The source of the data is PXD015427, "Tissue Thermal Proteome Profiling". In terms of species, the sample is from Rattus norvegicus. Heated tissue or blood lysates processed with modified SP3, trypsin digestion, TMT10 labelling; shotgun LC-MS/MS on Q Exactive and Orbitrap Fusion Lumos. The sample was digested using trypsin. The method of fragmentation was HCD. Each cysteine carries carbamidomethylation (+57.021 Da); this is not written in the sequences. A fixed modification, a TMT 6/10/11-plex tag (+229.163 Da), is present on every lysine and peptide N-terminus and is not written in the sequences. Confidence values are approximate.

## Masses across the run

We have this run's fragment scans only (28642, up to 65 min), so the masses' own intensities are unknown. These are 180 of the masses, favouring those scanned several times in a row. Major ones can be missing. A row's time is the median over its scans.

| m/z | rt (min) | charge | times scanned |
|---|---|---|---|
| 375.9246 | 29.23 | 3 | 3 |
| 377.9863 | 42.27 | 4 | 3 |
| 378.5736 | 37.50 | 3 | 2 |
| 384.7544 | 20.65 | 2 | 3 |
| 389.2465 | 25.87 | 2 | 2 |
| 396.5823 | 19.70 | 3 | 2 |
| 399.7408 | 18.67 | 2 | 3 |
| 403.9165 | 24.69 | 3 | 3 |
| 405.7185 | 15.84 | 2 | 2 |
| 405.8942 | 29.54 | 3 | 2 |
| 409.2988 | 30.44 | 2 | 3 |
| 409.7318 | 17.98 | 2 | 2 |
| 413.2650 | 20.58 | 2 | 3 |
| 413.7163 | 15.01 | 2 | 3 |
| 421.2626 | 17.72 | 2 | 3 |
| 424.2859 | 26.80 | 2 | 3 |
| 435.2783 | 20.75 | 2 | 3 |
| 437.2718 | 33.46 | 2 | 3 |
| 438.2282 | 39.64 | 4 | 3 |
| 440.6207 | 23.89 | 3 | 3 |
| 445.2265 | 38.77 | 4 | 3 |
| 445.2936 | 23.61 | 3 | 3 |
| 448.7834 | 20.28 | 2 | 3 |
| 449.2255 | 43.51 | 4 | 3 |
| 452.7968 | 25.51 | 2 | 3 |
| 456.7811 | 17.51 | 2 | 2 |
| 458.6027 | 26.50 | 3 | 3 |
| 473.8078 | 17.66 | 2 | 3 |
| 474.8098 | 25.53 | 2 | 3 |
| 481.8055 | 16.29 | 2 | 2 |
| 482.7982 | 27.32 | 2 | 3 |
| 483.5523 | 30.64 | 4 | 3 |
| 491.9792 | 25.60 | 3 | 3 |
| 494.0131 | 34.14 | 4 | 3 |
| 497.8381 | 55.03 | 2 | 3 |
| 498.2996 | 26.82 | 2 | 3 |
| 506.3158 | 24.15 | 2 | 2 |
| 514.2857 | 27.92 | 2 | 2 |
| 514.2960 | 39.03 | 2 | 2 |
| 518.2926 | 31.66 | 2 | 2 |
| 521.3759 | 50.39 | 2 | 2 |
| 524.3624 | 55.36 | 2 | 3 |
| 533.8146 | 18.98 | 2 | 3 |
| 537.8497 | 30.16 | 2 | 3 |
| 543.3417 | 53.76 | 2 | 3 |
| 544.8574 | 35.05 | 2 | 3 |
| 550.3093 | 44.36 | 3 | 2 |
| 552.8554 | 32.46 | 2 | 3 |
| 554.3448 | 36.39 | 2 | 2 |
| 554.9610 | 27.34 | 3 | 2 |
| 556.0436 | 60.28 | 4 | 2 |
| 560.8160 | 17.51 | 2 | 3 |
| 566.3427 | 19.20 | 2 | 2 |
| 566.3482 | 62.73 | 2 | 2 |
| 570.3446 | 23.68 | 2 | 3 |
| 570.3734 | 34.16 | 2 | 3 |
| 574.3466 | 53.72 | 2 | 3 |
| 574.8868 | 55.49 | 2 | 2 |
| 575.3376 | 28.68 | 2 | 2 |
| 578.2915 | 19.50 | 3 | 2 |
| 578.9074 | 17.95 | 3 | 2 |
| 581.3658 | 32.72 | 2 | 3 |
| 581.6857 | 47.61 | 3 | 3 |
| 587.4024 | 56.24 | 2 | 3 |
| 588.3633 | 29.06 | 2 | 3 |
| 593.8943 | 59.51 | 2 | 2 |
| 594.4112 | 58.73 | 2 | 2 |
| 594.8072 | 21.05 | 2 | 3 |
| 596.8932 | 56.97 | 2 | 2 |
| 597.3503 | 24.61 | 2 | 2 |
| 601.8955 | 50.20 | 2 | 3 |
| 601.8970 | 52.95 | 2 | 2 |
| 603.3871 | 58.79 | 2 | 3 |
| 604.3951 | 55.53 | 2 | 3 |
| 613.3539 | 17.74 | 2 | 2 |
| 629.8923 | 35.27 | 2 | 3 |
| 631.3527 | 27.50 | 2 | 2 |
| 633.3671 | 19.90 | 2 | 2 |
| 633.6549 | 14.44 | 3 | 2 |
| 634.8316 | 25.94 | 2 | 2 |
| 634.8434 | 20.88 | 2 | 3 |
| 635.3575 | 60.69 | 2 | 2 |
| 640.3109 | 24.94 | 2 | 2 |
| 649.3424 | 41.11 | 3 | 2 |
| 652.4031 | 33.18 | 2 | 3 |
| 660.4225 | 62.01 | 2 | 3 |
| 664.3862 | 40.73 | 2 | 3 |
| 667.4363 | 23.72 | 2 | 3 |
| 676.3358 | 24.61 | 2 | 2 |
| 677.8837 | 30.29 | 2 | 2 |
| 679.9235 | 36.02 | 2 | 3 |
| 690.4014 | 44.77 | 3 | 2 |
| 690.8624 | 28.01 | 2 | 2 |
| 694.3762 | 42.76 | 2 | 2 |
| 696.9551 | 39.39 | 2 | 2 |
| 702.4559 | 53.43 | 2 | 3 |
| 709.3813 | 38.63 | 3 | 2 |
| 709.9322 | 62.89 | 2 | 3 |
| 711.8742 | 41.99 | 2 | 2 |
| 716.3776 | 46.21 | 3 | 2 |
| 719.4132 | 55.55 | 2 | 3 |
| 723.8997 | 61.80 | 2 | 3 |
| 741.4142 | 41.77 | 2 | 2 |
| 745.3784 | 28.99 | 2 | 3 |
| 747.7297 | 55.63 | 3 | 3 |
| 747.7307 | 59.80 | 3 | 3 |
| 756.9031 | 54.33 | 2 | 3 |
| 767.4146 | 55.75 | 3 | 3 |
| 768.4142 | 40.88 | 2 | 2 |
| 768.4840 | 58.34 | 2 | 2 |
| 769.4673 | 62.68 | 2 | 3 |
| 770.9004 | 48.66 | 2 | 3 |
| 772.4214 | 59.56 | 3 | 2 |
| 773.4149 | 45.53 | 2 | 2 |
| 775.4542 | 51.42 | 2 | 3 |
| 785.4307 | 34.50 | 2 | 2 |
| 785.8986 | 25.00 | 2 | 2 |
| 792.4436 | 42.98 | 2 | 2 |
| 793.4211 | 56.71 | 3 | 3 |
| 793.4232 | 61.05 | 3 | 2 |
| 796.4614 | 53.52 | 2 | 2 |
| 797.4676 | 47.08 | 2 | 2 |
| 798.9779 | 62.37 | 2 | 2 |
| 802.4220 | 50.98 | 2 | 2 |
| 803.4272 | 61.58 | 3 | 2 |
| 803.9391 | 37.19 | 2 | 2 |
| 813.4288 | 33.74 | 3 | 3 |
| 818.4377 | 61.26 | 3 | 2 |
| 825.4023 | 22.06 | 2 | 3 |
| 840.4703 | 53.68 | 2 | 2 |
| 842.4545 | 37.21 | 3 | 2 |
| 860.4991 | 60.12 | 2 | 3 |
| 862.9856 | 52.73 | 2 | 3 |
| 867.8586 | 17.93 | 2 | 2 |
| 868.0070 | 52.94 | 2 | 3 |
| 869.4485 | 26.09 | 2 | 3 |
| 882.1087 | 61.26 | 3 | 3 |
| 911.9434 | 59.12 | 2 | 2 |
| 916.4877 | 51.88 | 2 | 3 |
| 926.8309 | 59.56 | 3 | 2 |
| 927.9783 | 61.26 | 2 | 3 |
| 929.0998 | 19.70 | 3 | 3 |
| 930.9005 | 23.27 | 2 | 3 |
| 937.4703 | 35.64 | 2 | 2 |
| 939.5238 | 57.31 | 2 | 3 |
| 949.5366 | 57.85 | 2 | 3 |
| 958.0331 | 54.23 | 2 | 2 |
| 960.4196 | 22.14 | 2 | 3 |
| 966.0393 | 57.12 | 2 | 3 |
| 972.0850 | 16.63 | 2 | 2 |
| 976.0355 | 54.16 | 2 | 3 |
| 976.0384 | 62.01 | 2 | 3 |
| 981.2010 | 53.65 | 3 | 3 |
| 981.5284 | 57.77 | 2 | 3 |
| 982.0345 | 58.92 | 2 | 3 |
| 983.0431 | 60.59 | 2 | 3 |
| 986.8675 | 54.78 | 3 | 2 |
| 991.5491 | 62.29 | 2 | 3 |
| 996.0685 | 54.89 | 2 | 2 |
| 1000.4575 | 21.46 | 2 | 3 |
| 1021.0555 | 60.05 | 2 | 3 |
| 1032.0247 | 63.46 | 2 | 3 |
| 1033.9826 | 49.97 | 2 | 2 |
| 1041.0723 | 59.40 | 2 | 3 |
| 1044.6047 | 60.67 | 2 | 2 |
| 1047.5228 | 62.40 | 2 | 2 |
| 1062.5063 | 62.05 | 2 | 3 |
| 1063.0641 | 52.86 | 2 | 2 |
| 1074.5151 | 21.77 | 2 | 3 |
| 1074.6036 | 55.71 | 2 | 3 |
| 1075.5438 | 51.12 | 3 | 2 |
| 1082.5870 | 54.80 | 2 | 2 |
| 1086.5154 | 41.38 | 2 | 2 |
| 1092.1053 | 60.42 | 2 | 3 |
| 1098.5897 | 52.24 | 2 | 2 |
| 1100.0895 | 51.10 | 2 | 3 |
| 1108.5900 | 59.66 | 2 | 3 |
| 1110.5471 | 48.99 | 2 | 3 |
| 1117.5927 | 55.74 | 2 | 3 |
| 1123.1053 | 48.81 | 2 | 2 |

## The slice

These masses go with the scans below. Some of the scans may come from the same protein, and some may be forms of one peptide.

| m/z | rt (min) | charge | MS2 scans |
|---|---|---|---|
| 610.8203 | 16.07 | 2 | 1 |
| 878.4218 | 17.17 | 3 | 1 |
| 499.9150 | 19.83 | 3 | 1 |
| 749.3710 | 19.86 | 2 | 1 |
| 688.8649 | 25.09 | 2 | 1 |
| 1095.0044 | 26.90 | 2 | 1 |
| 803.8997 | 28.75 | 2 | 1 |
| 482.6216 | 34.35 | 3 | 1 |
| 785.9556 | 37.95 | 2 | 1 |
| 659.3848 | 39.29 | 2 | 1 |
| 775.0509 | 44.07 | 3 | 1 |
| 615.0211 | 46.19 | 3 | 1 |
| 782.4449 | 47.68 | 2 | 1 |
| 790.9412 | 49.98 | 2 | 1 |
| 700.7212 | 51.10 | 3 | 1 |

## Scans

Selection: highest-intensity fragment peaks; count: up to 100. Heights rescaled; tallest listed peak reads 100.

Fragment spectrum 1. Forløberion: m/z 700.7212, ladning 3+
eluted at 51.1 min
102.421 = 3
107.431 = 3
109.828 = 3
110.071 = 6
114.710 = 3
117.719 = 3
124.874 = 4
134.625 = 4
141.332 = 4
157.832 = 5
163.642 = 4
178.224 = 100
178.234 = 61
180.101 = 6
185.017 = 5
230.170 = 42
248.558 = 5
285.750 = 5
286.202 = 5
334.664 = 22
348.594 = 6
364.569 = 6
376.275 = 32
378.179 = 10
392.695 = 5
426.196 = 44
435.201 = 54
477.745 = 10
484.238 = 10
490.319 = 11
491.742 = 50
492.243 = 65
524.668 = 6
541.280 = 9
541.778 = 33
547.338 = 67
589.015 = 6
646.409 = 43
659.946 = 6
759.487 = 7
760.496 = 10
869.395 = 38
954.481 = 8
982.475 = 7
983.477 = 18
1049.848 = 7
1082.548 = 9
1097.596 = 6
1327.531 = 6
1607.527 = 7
Candidate: DHADSNIVIM(ox)LVGNK
Assignment confidence: confident
Alternatives: none
Protein: Ras-related protein Rab-11A (Rab11a, P62494) (or a close relative)
Annotated peaks: 110.071: imm(H); 230.170: tag ion; 334.664: b4++; 376.275: y1; 378.179: b5++; 426.196: b6-H2O++; 435.201: b6++; 490.319: y2; 491.742: b7++; 541.280: b8++; 547.338: y3; 646.409: y4; 759.487: y5; 869.395: b6; 954.481: a7; 982.475: b7

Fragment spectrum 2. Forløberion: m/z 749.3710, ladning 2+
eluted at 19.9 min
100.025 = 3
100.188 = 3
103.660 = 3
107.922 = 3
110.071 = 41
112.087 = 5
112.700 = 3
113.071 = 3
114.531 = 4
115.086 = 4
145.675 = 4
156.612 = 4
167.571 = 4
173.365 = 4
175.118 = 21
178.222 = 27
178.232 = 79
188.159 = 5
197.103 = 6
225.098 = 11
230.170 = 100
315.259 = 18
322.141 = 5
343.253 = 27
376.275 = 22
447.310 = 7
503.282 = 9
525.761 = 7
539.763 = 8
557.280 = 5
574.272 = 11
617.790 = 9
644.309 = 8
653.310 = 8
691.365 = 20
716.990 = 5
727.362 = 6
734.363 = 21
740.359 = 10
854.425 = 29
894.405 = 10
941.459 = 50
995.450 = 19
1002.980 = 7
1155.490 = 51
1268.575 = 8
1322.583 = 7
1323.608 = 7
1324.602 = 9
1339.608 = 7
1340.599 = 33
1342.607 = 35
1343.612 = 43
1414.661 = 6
Candidate: LCTSYSHSSAR
Assignment confidence: confident
Alternatives: none
Protein: Golgi SNAP receptor complex member 1 (Gosr1, Q62931)
Annotated peaks: 110.071: imm(H); 112.087: imm(R-NH3); 175.118: y1; 197.103: int SH-CO; 225.098: int SH; 230.170: tag ion; 315.259: a1; 343.253: b1; 503.282: b2; 539.763: b7++; 557.280: y5; 574.272: b8-H2O++; 617.790: b9-H2O++; 644.309: y6; 653.310: b10-H2O++; 691.365: b4; 740.359: prec-H2O++; 854.425: b5; 894.405: y8; 941.459: b6; 995.450: y9; 1155.490: y10; 1323.608: b10; 1324.602: b10 isotope

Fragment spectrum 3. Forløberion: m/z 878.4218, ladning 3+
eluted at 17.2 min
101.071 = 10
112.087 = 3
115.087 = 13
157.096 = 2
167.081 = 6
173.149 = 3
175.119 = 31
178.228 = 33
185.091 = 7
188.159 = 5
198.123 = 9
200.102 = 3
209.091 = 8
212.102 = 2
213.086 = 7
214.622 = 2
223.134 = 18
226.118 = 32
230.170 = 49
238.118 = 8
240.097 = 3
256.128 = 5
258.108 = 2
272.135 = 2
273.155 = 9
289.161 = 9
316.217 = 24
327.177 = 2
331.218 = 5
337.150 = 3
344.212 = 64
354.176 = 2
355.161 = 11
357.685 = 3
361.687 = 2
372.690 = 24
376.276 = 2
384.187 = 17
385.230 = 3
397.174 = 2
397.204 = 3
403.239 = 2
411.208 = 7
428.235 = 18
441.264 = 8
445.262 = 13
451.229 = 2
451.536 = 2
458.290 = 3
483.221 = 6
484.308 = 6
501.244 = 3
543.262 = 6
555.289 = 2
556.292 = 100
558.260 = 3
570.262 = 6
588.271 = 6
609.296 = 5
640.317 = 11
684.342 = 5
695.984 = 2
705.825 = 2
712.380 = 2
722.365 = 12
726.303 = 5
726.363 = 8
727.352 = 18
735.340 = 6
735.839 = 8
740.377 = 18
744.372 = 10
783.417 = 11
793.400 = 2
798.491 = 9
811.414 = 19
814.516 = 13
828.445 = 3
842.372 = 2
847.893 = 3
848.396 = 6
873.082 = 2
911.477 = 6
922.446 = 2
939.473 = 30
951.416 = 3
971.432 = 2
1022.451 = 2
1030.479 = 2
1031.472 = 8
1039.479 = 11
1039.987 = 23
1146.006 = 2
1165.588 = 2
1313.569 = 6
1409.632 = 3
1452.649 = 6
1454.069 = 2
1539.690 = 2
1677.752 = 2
Candidate: NPDPSAQPQPQEQQDSPDNRR
Assignment confidence: confident
Alternatives: none
Protein: Serpin family F member 2 (Serpinf2, A0A8I6AQI7)
Annotated peaks: 101.071: imm(Q); 112.087: imm(R-NH3); 157.096: int PS-CO; 167.081: int PS-H2O; 175.119: y1; 185.091: int PS; 198.123: int QP-CO; 200.102: int AQ; 213.086: int PD; 214.622: y3-NH3++; 223.134: y3++; 226.118: int QP; 230.170: tag ion; 238.118: int PSA-H2O; 240.097: int QE-H2O; 256.128: int PSA; 258.108: int QE; 272.135: y4-NH3++; 316.217: a1; 331.218: y2; 337.150: int PQE-H2O; 344.212: b1; 354.176: int QPQ; 355.161: int PQE; 372.690: y6++; 384.187: int PSAQ; 397.174: int PDPS; 428.235: y3-NH3; 441.264: b2; 445.262: y3; 451.229: int QPQP; 483.221: int QPQE; 543.262: y4-NH3; 556.292: b3; 558.260: y9++; 609.296: int PSAQPQ; 640.317: y5-NH3; 712.380: a5; 722.365: b5-H2O; 726.303: int PQEQQD; 726.363: y6-H2O; 727.352: y6-NH3; 735.340: y12++; 735.839: y12++ isotope; 740.377: b5; 744.372: y6; 783.417: a6; 793.400: b6-H2O; 811.414: b6; 842.372: y7-NH3; 847.893: y14++; 848.396: y14++ isotope; 911.477: a7; 922.446: b7-NH3; 939.473: b7; 1030.479: y18-H2O++; 1039.479: y18++; 1039.987: y18++ isotope; 1452.649: y12-NH3; 1677.752: y14-NH3

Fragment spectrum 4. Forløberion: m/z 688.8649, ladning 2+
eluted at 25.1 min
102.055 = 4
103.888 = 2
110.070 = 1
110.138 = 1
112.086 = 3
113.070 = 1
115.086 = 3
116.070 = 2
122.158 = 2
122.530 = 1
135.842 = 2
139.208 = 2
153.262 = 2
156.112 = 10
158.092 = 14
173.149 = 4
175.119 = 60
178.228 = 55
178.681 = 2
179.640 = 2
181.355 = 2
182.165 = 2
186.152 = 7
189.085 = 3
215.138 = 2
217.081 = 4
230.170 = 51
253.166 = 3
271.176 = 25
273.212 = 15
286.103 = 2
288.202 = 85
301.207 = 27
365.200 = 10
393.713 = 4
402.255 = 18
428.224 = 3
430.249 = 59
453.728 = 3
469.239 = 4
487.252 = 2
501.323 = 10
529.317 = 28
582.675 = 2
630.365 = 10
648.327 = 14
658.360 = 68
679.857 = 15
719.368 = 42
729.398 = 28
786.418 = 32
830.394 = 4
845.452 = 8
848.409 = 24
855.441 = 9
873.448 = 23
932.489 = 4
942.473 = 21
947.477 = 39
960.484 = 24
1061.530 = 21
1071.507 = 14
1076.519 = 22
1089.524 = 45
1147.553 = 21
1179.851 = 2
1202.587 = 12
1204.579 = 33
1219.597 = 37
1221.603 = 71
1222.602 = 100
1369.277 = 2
Candidate: AEVEAGSSELR
Assignment confidence: confident
Alternatives: none
Protein: Gasdermin domain containing 1 (Predicted), isoform CRA_a (Gsdmd, A6HS22)
Annotated peaks: 102.055: imm(E); 112.086: imm(R-NH3); 158.092: y1-NH3; 175.119: y1; 189.085: int SE-CO; 217.081: int SE; 230.170: tag ion; 271.176: y2-NH3; 273.212: a1; 288.202: y2; 301.207: b1; 402.255: a2; 430.249: b2; 487.252: y4-NH3; 501.323: a3; 529.317: b3; 630.365: a4; 648.327: y6; 658.360: b4; 679.857: prec-H2O++; 719.368: y7; 729.398: b5; 786.418: b6; 830.394: y8-H2O; 845.452: a7; 848.409: y8; 855.441: b7-H2O; 873.448: b7; 932.489: a8; 942.473: b8-H2O; 947.477: y9; 960.484: b8; 1061.530: a9; 1071.507: b9-H2O; 1076.519: y10; 1089.524: b9

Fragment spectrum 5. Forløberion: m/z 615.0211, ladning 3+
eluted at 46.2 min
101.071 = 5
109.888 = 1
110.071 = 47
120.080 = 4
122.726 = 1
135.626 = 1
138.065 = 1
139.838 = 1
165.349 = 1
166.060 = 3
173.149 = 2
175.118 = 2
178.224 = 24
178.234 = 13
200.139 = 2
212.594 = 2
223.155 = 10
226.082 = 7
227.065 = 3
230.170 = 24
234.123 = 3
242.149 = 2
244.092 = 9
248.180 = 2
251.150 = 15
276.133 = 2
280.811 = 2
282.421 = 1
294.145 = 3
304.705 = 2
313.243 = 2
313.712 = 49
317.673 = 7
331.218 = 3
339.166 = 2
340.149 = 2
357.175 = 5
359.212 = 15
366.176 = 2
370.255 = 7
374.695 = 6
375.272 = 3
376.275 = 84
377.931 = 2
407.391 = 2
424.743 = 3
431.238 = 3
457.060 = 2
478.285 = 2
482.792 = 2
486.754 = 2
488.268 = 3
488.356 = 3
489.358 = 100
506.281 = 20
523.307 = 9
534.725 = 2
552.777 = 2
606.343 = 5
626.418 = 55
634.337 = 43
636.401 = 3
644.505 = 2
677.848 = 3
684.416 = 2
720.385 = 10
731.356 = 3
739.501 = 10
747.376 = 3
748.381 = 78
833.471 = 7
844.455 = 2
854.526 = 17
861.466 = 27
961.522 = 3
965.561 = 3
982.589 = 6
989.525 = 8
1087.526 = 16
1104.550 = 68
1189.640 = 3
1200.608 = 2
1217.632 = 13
Candidate: EFQNLQDIHLK
Assignment confidence: confident
Alternatives: none
Protein: Calcium-activated neutral proteinase 11 (Capn11, D3ZXF4)
Annotated peaks: 101.071: imm(Q); 110.071: imm(H); 120.080: imm(F); 223.155: int IH-CO; 230.170: tag ion; 242.149: int LQ; 244.092: int QD; 251.150: int IH; 276.133: int FQ; 313.712: y3++; 331.218: a1; 357.175: int LQD; 359.212: b1; 366.176: int DIH; 370.255: y4++; 376.275: y1; 478.285: a2; 482.792: y6-H2O++; 488.268: b2-H2O; 489.358: y2; 506.281: b2; 606.343: a3; 626.418: y3; 634.337: b3; 677.848: b9++; 720.385: a4; 731.356: b4-NH3; 739.501: y4; 748.381: b4; 833.471: a5; 854.526: y5; 861.466: b5; 961.522: a6; 965.561: y6-NH3; 982.589: y6; 989.525: b6; 1087.526: b7-NH3; 1104.550: b7; 1189.640: a8; 1200.608: b8-NH3; 1217.632: b8

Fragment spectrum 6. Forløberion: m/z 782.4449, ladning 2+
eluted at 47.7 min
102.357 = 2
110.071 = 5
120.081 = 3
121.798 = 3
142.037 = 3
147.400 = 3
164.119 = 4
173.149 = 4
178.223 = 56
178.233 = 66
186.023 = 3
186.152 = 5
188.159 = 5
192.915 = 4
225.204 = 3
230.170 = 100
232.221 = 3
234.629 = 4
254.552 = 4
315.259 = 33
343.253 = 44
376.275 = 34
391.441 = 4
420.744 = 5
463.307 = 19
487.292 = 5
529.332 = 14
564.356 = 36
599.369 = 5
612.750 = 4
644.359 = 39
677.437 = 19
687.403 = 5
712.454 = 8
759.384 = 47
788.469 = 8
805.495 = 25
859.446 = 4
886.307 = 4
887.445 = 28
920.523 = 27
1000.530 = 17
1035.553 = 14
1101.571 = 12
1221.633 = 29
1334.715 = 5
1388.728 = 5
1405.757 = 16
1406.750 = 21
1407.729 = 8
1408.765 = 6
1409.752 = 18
Candidate: LWDDQLTSK
Assignment confidence: confident
Alternatives: none
Protein: Geminin (Predicted), isoform CRA_a (Gmnn, A6KLF9)
Annotated peaks: 230.170: tag ion; 315.259: a1; 343.253: b1; 376.275: y1; 463.307: y2; 529.332: b2; 564.356: y3; 644.359: b3; 677.437: y4; 759.384: b4; 788.469: y5-NH3; 805.495: y5; 859.446: a5; 887.445: b5; 920.523: y6; 1000.530: b6; 1035.553: y7; 1101.571: b7; 1221.633: y8

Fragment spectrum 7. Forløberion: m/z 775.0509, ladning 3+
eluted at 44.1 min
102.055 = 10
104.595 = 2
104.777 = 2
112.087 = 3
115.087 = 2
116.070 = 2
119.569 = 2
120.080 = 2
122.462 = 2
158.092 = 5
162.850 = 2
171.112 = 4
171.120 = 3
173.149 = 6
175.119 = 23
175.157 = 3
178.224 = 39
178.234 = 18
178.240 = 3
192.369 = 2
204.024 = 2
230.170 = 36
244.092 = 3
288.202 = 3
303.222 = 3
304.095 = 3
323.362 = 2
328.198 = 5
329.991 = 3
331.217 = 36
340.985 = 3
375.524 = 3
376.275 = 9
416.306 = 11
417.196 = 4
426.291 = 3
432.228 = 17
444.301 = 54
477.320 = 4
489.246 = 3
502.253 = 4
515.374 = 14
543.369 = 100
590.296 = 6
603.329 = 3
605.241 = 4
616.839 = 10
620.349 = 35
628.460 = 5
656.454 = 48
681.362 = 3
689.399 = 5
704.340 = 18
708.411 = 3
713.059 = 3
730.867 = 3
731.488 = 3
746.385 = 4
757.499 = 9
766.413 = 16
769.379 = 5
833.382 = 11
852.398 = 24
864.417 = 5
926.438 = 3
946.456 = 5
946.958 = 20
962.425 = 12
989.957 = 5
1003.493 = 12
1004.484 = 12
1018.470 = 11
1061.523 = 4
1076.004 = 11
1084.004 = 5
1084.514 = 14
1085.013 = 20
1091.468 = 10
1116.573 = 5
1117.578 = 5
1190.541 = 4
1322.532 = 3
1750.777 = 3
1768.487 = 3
Candidate: SDGTNEEEVIREDFQGLR
Assignment confidence: confident
Alternatives: none
Protein: Gasdermin domain containing 1 (Predicted), isoform CRA_a (Gsdmd, A6HS22)
Annotated peaks: 102.055: imm(E); 112.087: imm(R-NH3); 120.080: imm(F); 158.092: y1-NH3; 175.119: y1; 230.170: tag ion; 288.202: y2; 328.198: y3-NH3; 432.228: b2; 489.246: b3; 502.253: y8-NH3++; 590.296: b4; 603.329: y5-NH3; 616.839: y10++; 620.349: y5; 681.362: y11++; 704.340: b5; 769.379: prec-NH3+++; 833.382: b6; 852.398: b13++; 864.417: y7; 946.456: y16++; 962.425: b7; 989.957: b15++; 1003.493: y8-NH3; 1018.470: b16++; 1091.468: b8; 1116.573: y9-NH3; 1117.578: y9-NH3 isotope; 1190.541: b9

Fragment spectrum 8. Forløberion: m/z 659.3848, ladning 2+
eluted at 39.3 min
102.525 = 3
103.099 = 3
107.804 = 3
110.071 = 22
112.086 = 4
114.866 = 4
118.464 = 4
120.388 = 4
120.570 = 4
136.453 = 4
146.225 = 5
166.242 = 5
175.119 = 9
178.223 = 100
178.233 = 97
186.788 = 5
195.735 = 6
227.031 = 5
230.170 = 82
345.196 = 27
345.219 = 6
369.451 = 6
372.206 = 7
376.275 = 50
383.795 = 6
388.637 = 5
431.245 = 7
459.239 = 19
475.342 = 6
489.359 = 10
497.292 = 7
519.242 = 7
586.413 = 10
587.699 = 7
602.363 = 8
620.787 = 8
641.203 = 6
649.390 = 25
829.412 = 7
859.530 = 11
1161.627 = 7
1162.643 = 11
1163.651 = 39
Candidate: DNPICLK
Assignment confidence: leaning
Alternatives: none
Protein: Meiosis 1 associated protein (M1ap, D3ZVK0), if the peptide is right
Annotated peaks: 230.170: tag ion; 345.196: b1; 376.275: y1; 431.245: a2; 459.239: b2; 489.359: y2; 649.390: y3; 829.412: b5; 859.530: y5

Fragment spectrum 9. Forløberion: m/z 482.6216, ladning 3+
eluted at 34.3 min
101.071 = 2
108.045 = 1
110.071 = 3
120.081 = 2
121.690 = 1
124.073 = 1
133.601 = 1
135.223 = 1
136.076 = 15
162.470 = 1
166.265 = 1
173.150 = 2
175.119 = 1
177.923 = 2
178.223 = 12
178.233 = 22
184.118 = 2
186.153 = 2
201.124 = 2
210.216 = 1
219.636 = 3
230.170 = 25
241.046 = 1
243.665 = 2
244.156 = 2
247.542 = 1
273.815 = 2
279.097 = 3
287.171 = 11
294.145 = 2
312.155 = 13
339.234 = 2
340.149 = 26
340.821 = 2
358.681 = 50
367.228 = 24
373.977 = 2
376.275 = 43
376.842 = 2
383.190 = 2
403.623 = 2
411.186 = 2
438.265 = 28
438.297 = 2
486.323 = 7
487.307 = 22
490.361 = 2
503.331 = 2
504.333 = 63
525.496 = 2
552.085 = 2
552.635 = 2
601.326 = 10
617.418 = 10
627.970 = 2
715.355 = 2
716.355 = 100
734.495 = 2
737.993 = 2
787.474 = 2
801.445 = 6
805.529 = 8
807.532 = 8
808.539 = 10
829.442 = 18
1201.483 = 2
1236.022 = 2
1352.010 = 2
Candidate: HAYDLIQK
Assignment confidence: confident
Alternatives: none
Protein: Protein VAC14 homolog (Vac14, Q80W92)
Annotated peaks: 101.071: imm(Q); 110.071: imm(H); 136.076: imm(Y); 184.118: b1++; 219.636: b2++; 230.170: tag ion; 244.156: y2-NH3++; 279.097: int YD; 339.234: a1; 358.681: b4++; 367.228: b1; 376.275: y1; 438.265: b2; 486.323: y2-H2O; 487.307: y2-NH3; 504.333: y2; 601.326: b3; 617.418: y3; 716.355: b4; 801.445: a5; 829.442: b5

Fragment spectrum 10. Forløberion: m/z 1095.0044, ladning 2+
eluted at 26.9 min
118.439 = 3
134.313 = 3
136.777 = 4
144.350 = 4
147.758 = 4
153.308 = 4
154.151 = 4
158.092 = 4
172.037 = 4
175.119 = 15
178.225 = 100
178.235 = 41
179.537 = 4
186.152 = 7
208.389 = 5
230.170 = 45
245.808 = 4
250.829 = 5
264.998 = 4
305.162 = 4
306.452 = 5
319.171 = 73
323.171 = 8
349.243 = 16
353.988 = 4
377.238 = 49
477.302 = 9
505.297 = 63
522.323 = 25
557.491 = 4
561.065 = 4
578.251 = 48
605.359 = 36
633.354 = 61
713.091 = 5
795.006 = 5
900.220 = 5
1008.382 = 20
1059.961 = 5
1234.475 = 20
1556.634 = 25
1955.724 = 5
Candidate: FQQPPQPEGEEDGSDGSR
Assignment confidence: fairly confident
Alternatives: none
Protein: tRNA (cytosine(34)-C(5))-methyltransferase (Nsun2, D4A3S8)
Annotated peaks: 158.092: y1-NH3; 175.119: y1; 230.170: tag ion; 319.171: y3; 323.171: int QPP; 349.243: a1; 377.238: b1; 477.302: a2; 505.297: b2; 578.251: y6; 605.359: a3; 633.354: b3; 1008.382: y10; 1234.475: y12; 1556.634: y15

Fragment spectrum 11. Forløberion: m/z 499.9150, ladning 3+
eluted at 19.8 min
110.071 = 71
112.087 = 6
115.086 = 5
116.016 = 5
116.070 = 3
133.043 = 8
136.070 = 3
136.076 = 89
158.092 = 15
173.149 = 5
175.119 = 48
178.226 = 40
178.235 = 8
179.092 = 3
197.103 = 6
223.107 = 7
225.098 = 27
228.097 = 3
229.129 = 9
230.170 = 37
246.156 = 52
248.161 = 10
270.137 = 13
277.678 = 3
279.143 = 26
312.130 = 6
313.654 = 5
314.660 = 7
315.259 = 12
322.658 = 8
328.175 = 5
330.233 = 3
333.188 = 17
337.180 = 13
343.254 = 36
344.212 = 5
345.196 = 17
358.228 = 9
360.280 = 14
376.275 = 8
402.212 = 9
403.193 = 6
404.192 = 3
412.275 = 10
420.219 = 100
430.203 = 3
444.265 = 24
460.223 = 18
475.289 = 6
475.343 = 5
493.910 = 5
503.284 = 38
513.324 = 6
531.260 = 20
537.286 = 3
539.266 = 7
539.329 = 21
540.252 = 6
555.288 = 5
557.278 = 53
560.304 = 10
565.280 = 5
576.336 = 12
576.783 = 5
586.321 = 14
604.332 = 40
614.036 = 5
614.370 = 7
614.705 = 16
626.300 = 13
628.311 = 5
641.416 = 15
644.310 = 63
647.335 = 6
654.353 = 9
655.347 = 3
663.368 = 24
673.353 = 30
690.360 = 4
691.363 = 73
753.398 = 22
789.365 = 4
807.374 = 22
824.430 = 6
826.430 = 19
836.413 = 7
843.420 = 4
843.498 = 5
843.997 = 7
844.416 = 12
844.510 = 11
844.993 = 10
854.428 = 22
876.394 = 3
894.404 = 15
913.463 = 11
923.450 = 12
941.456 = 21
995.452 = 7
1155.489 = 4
Same neutral mass as scan 2, in a different charge state and at about the same time. Shared peaks include scan 2's b5, b6, y1, y5, y6, y8, y9 and y10.
Candidate: LCTSYSHSSAR
Assignment confidence: confident
Alternatives: none
Protein: Golgi SNAP receptor complex member 1 (Gosr1, Q62931)
Annotated peaks: 110.071: imm(H); 112.087: imm(R-NH3); 133.043: imm(C(cam)); 136.076: imm(Y); 158.092: y1-NH3; 175.119: y1; 197.103: int SH-CO; 225.098: int SH; 229.129: y2-NH3; 230.170: tag ion; 246.156: y2; 270.137: y5-H2O++; 279.143: y5++; 312.130: int SHS; 313.654: y6-H2O++; 315.259: a1; 322.658: y6++; 333.188: y3; 343.254: b1; 402.212: y4-H2O; 403.193: y4-NH3; 404.192: y7++; 420.219: y4; 475.289: a2; 493.910: prec-H2O+++; 503.284: b2; 539.266: y5-H2O; 540.252: y5-NH3; 557.278: y5; 576.336: a3; 586.321: b3-H2O; 604.332: b3; 626.300: y6-H2O; 644.310: y6; 663.368: a4; 673.353: b4-H2O; 691.363: b4; 789.365: y7-H2O; 807.374: y7; 826.430: a5; 836.413: b5-H2O; 854.428: b5; 876.394: y8-H2O; 894.404: y8; 913.463: a6; 923.450: b6-H2O; 941.456: b6; 995.452: y9; 1155.489: y10

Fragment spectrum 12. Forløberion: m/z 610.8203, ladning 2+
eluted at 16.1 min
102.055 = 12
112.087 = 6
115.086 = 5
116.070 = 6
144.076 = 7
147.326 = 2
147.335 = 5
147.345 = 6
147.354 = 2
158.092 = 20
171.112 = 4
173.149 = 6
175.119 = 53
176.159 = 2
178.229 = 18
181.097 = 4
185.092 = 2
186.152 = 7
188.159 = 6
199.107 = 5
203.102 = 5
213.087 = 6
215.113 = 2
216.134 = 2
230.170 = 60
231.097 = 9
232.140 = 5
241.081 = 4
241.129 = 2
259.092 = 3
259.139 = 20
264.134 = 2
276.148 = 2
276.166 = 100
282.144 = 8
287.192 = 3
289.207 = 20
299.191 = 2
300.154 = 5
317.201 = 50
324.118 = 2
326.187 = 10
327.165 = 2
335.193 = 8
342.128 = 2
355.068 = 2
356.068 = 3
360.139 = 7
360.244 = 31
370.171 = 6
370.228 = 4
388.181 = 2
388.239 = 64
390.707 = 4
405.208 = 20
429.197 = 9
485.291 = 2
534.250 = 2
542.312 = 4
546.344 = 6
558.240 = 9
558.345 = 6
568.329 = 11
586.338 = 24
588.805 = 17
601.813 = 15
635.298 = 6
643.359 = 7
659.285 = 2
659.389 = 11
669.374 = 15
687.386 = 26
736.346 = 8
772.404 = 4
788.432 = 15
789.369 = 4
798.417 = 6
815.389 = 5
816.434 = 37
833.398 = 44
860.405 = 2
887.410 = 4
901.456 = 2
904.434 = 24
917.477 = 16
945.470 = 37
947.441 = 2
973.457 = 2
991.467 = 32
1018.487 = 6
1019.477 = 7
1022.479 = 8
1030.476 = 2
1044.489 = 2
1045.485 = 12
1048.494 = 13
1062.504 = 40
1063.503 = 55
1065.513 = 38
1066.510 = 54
Candidate: SAPTTEETR
Assignment confidence: confident
Alternatives: none
Protein: Serpin family F member 2 (Serpinf2, A0A8I6AQI7)
Annotated peaks: 102.055: imm(E); 112.087: imm(R-NH3); 158.092: y1-NH3; 171.112: int PT-CO; 175.119: y1; 181.097: int PT-H2O; 185.092: int TT-H2O; 199.107: int PT; 203.102: int TT; 213.087: int TE-H2O; 230.170: tag ion; 231.097: int TE; 241.081: int EE-H2O; 259.092: int EE; 259.139: y2-NH3; 276.166: y2; 282.144: int PTT-H2O; 289.207: a1; 300.154: int PTT; 317.201: b1; 342.128: int TEE-H2O; 360.139: int TEE; 360.244: a2; 370.228: b2-H2O; 388.181: y3-NH3; 388.239: b2; 405.208: y3; 429.197: int PTTE; 485.291: b3; 534.250: y4; 558.240: int PTTEE; 558.345: a4; 568.329: b4-H2O; 586.338: b4; 601.813: prec-H2O++; 635.298: y5; 659.285: int PTTEET; 659.389: a5; 669.374: b5-H2O; 687.386: b5; 736.346: y6; 788.432: a6; 798.417: b6-H2O; 815.389: y7-H2O; 816.434: b6; 833.398: y7; 887.410: y8-NH3; 904.434: y8; 917.477: a7; 945.470: b7

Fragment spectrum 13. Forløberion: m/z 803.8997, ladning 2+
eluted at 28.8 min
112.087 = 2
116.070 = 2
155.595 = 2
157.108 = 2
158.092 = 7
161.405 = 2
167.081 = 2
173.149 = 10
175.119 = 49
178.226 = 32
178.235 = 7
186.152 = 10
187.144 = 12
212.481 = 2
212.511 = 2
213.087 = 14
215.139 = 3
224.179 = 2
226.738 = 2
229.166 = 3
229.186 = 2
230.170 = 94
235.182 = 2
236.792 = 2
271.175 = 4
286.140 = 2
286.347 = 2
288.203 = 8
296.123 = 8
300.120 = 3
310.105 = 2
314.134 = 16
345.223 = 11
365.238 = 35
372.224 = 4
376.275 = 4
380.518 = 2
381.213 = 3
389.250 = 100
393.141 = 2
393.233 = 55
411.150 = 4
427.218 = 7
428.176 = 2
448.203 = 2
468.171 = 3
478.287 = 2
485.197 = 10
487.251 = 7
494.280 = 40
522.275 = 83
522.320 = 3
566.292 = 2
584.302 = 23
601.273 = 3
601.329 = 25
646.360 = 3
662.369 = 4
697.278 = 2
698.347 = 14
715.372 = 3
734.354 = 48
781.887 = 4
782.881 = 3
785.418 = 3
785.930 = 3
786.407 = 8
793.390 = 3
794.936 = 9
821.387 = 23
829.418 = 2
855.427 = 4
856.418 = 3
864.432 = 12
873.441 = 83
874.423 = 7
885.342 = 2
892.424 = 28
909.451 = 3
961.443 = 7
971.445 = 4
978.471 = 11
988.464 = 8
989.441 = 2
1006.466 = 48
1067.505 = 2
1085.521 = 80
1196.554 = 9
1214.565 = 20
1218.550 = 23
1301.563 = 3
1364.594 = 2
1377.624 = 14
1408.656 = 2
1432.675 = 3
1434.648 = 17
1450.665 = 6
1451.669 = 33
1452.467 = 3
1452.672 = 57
Candidate: YEPDSANPDTLR
Assignment confidence: confident
Alternatives: none
Protein: tRNA (cytosine(34)-C(5))-methyltransferase (Nsun2, D4A3S8)
Annotated peaks: 112.087: imm(R-NH3); 157.108: y1-H2O; 158.092: y1-NH3; 175.119: y1; 187.144: int TL-CO; 213.087: int PD; 215.139: int TL; 230.170: tag ion; 271.175: y2-NH3; 288.203: y2; 296.123: int PDT-H2O; 300.120: int PDS; 314.134: int PDT; 365.238: a1; 372.224: y3-NH3; 389.250: y3; 393.233: b1; 427.218: int PDTL; 428.176: int NPDT; 485.197: int PDSAN; 487.251: y4-NH3; 494.280: a2; 522.275: b2; 584.302: y5-NH3; 601.329: y5; 698.347: y6-NH3; 715.372: y6; 734.354: b4; 786.407: y7; 793.390: a5; 821.387: b5; 855.427: y8-H2O; 856.418: y8-NH3; 864.432: a6; 873.441: y8; 892.424: b6; 971.445: y9-NH3; 978.471: a7; 988.464: y9; 989.441: b7-NH3; 1006.466: b7; 1067.505: y10-H2O; 1085.521: y10; 1196.554: y11-H2O; 1214.565: y11; 1218.550: b9; 1432.675: b11

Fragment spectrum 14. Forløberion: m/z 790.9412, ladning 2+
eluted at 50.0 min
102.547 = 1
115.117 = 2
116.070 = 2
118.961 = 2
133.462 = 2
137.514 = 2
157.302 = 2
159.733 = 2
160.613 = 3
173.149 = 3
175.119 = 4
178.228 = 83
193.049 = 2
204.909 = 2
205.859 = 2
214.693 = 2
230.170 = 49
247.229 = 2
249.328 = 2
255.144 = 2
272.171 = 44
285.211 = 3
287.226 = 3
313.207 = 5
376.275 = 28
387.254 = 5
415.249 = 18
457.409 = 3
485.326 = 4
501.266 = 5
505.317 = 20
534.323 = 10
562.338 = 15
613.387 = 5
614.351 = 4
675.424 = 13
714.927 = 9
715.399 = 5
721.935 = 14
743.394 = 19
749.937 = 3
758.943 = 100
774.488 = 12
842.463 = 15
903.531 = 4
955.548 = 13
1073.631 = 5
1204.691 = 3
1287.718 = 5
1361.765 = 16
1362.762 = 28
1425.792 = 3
Candidate: M(ox)MGLEVLGEK
Assignment confidence: fairly confident
Alternatives: MM(ox)GLEVLGEK (doubtful)
Positional isomers that this scan does not fully resolve.
Protein: tRNA (cytosine(34)-C(5))-methyltransferase (Nsun2, D4A3S8)
Annotated peaks, assuming the first: 230.170: tag ion; 376.275: y1; 501.266: b3-CH4SO; 505.317: y2; 562.338: y3; 614.351: b4-CH4SO; 675.424: y4; 743.394: b5-CH4SO; 758.943: prec-CH4SO++; 774.488: y5; 842.463: b6-CH4SO; 903.531: y6; 955.548: b7-CH4SO; 1073.631: y8

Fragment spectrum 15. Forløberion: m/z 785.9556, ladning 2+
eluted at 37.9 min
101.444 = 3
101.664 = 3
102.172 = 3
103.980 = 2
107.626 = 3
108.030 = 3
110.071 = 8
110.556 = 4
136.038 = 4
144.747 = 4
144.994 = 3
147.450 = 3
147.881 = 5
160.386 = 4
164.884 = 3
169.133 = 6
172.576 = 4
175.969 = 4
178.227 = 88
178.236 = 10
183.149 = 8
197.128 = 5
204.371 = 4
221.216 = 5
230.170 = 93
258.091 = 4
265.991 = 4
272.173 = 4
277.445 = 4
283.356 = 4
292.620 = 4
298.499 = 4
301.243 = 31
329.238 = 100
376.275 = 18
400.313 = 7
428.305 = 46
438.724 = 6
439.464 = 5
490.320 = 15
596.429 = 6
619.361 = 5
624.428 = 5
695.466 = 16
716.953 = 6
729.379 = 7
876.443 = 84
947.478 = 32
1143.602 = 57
Candidate: VVPVAPCENK
Assignment confidence: confident
Alternatives: none
Protein: UPF0688 protein C1orf174 homolog (Q5M951)
Annotated peaks: 169.133: int VP-CO; 197.128: int VP; 230.170: tag ion; 258.091: int PC; 301.243: a1; 329.238: b1; 376.275: y1; 400.313: a2; 428.305: b2; 438.724: y5++; 490.320: y2; 596.429: a4; 619.361: y3; 624.428: b4; 695.466: b5; 876.443: y5; 947.478: y6; 1143.602: y8

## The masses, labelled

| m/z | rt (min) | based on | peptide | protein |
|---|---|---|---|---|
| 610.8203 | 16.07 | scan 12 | SAPTTEETR | Serpinf2 |
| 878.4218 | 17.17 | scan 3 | NPDPSAQPQPQEQQDSPDNRR | Serpinf2 |
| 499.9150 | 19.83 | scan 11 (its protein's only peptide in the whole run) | LCTSYSHSSAR | Gosr1 (rests on one peptide) |
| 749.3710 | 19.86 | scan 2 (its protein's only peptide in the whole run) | LCTSYSHSSAR | Gosr1 (rests on one peptide) |
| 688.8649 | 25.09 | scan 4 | AEVEAGSSELR | Gsdmd |
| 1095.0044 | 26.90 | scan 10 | FQQPPQPEGEEDGSDGSR | Nsun2 |
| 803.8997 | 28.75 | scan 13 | YEPDSANPDTLR | Nsun2 |
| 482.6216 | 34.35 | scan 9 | HAYDLIQK | Vac14 |
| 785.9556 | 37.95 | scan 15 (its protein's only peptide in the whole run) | VVPVAPCENK | UPF0688 protein C1orf174 homolog (Q5M951) (rests on one peptide) |
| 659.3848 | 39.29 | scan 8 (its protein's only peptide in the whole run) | DNPICLK (uncertain) | M1ap, if the peptide is right (rests on one peptide) |
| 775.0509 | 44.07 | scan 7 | SDGTNEEEVIREDFQGLR | Gsdmd |
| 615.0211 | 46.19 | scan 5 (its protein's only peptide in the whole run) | EFQNLQDIHLK | Capn11 (rests on one peptide) |
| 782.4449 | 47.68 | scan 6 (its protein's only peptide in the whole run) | LWDDQLTSK | Gmnn (rests on one peptide) |
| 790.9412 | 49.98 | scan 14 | M(ox)MGLEVLGEK (site uncertain) | Nsun2 |
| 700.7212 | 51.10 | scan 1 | DHADSNIVIM(ox)LVGNK | Rab11a (or a close relative) |

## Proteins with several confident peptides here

- Scans 3 and 12: 2 peptides of Serpin family F member 2 (Serpinf2, A0A8I6AQI7). These scans cover residues 142-150 and 505-525 of its 561 residues.
- Scans 4 and 7: 2 peptides of Gasdermin domain containing 1 (Predicted), isoform CRA_a (Gsdmd, A6HS22). These scans cover residues 276-304 of its 488 residues.
- Scans 10, 13 and 14: 3 peptides of tRNA (cytosine(34)-C(5))-methyltransferase (Nsun2, D4A3S8). These scans cover residues 35-52, 685-696 and 725-734 of its 782 residues.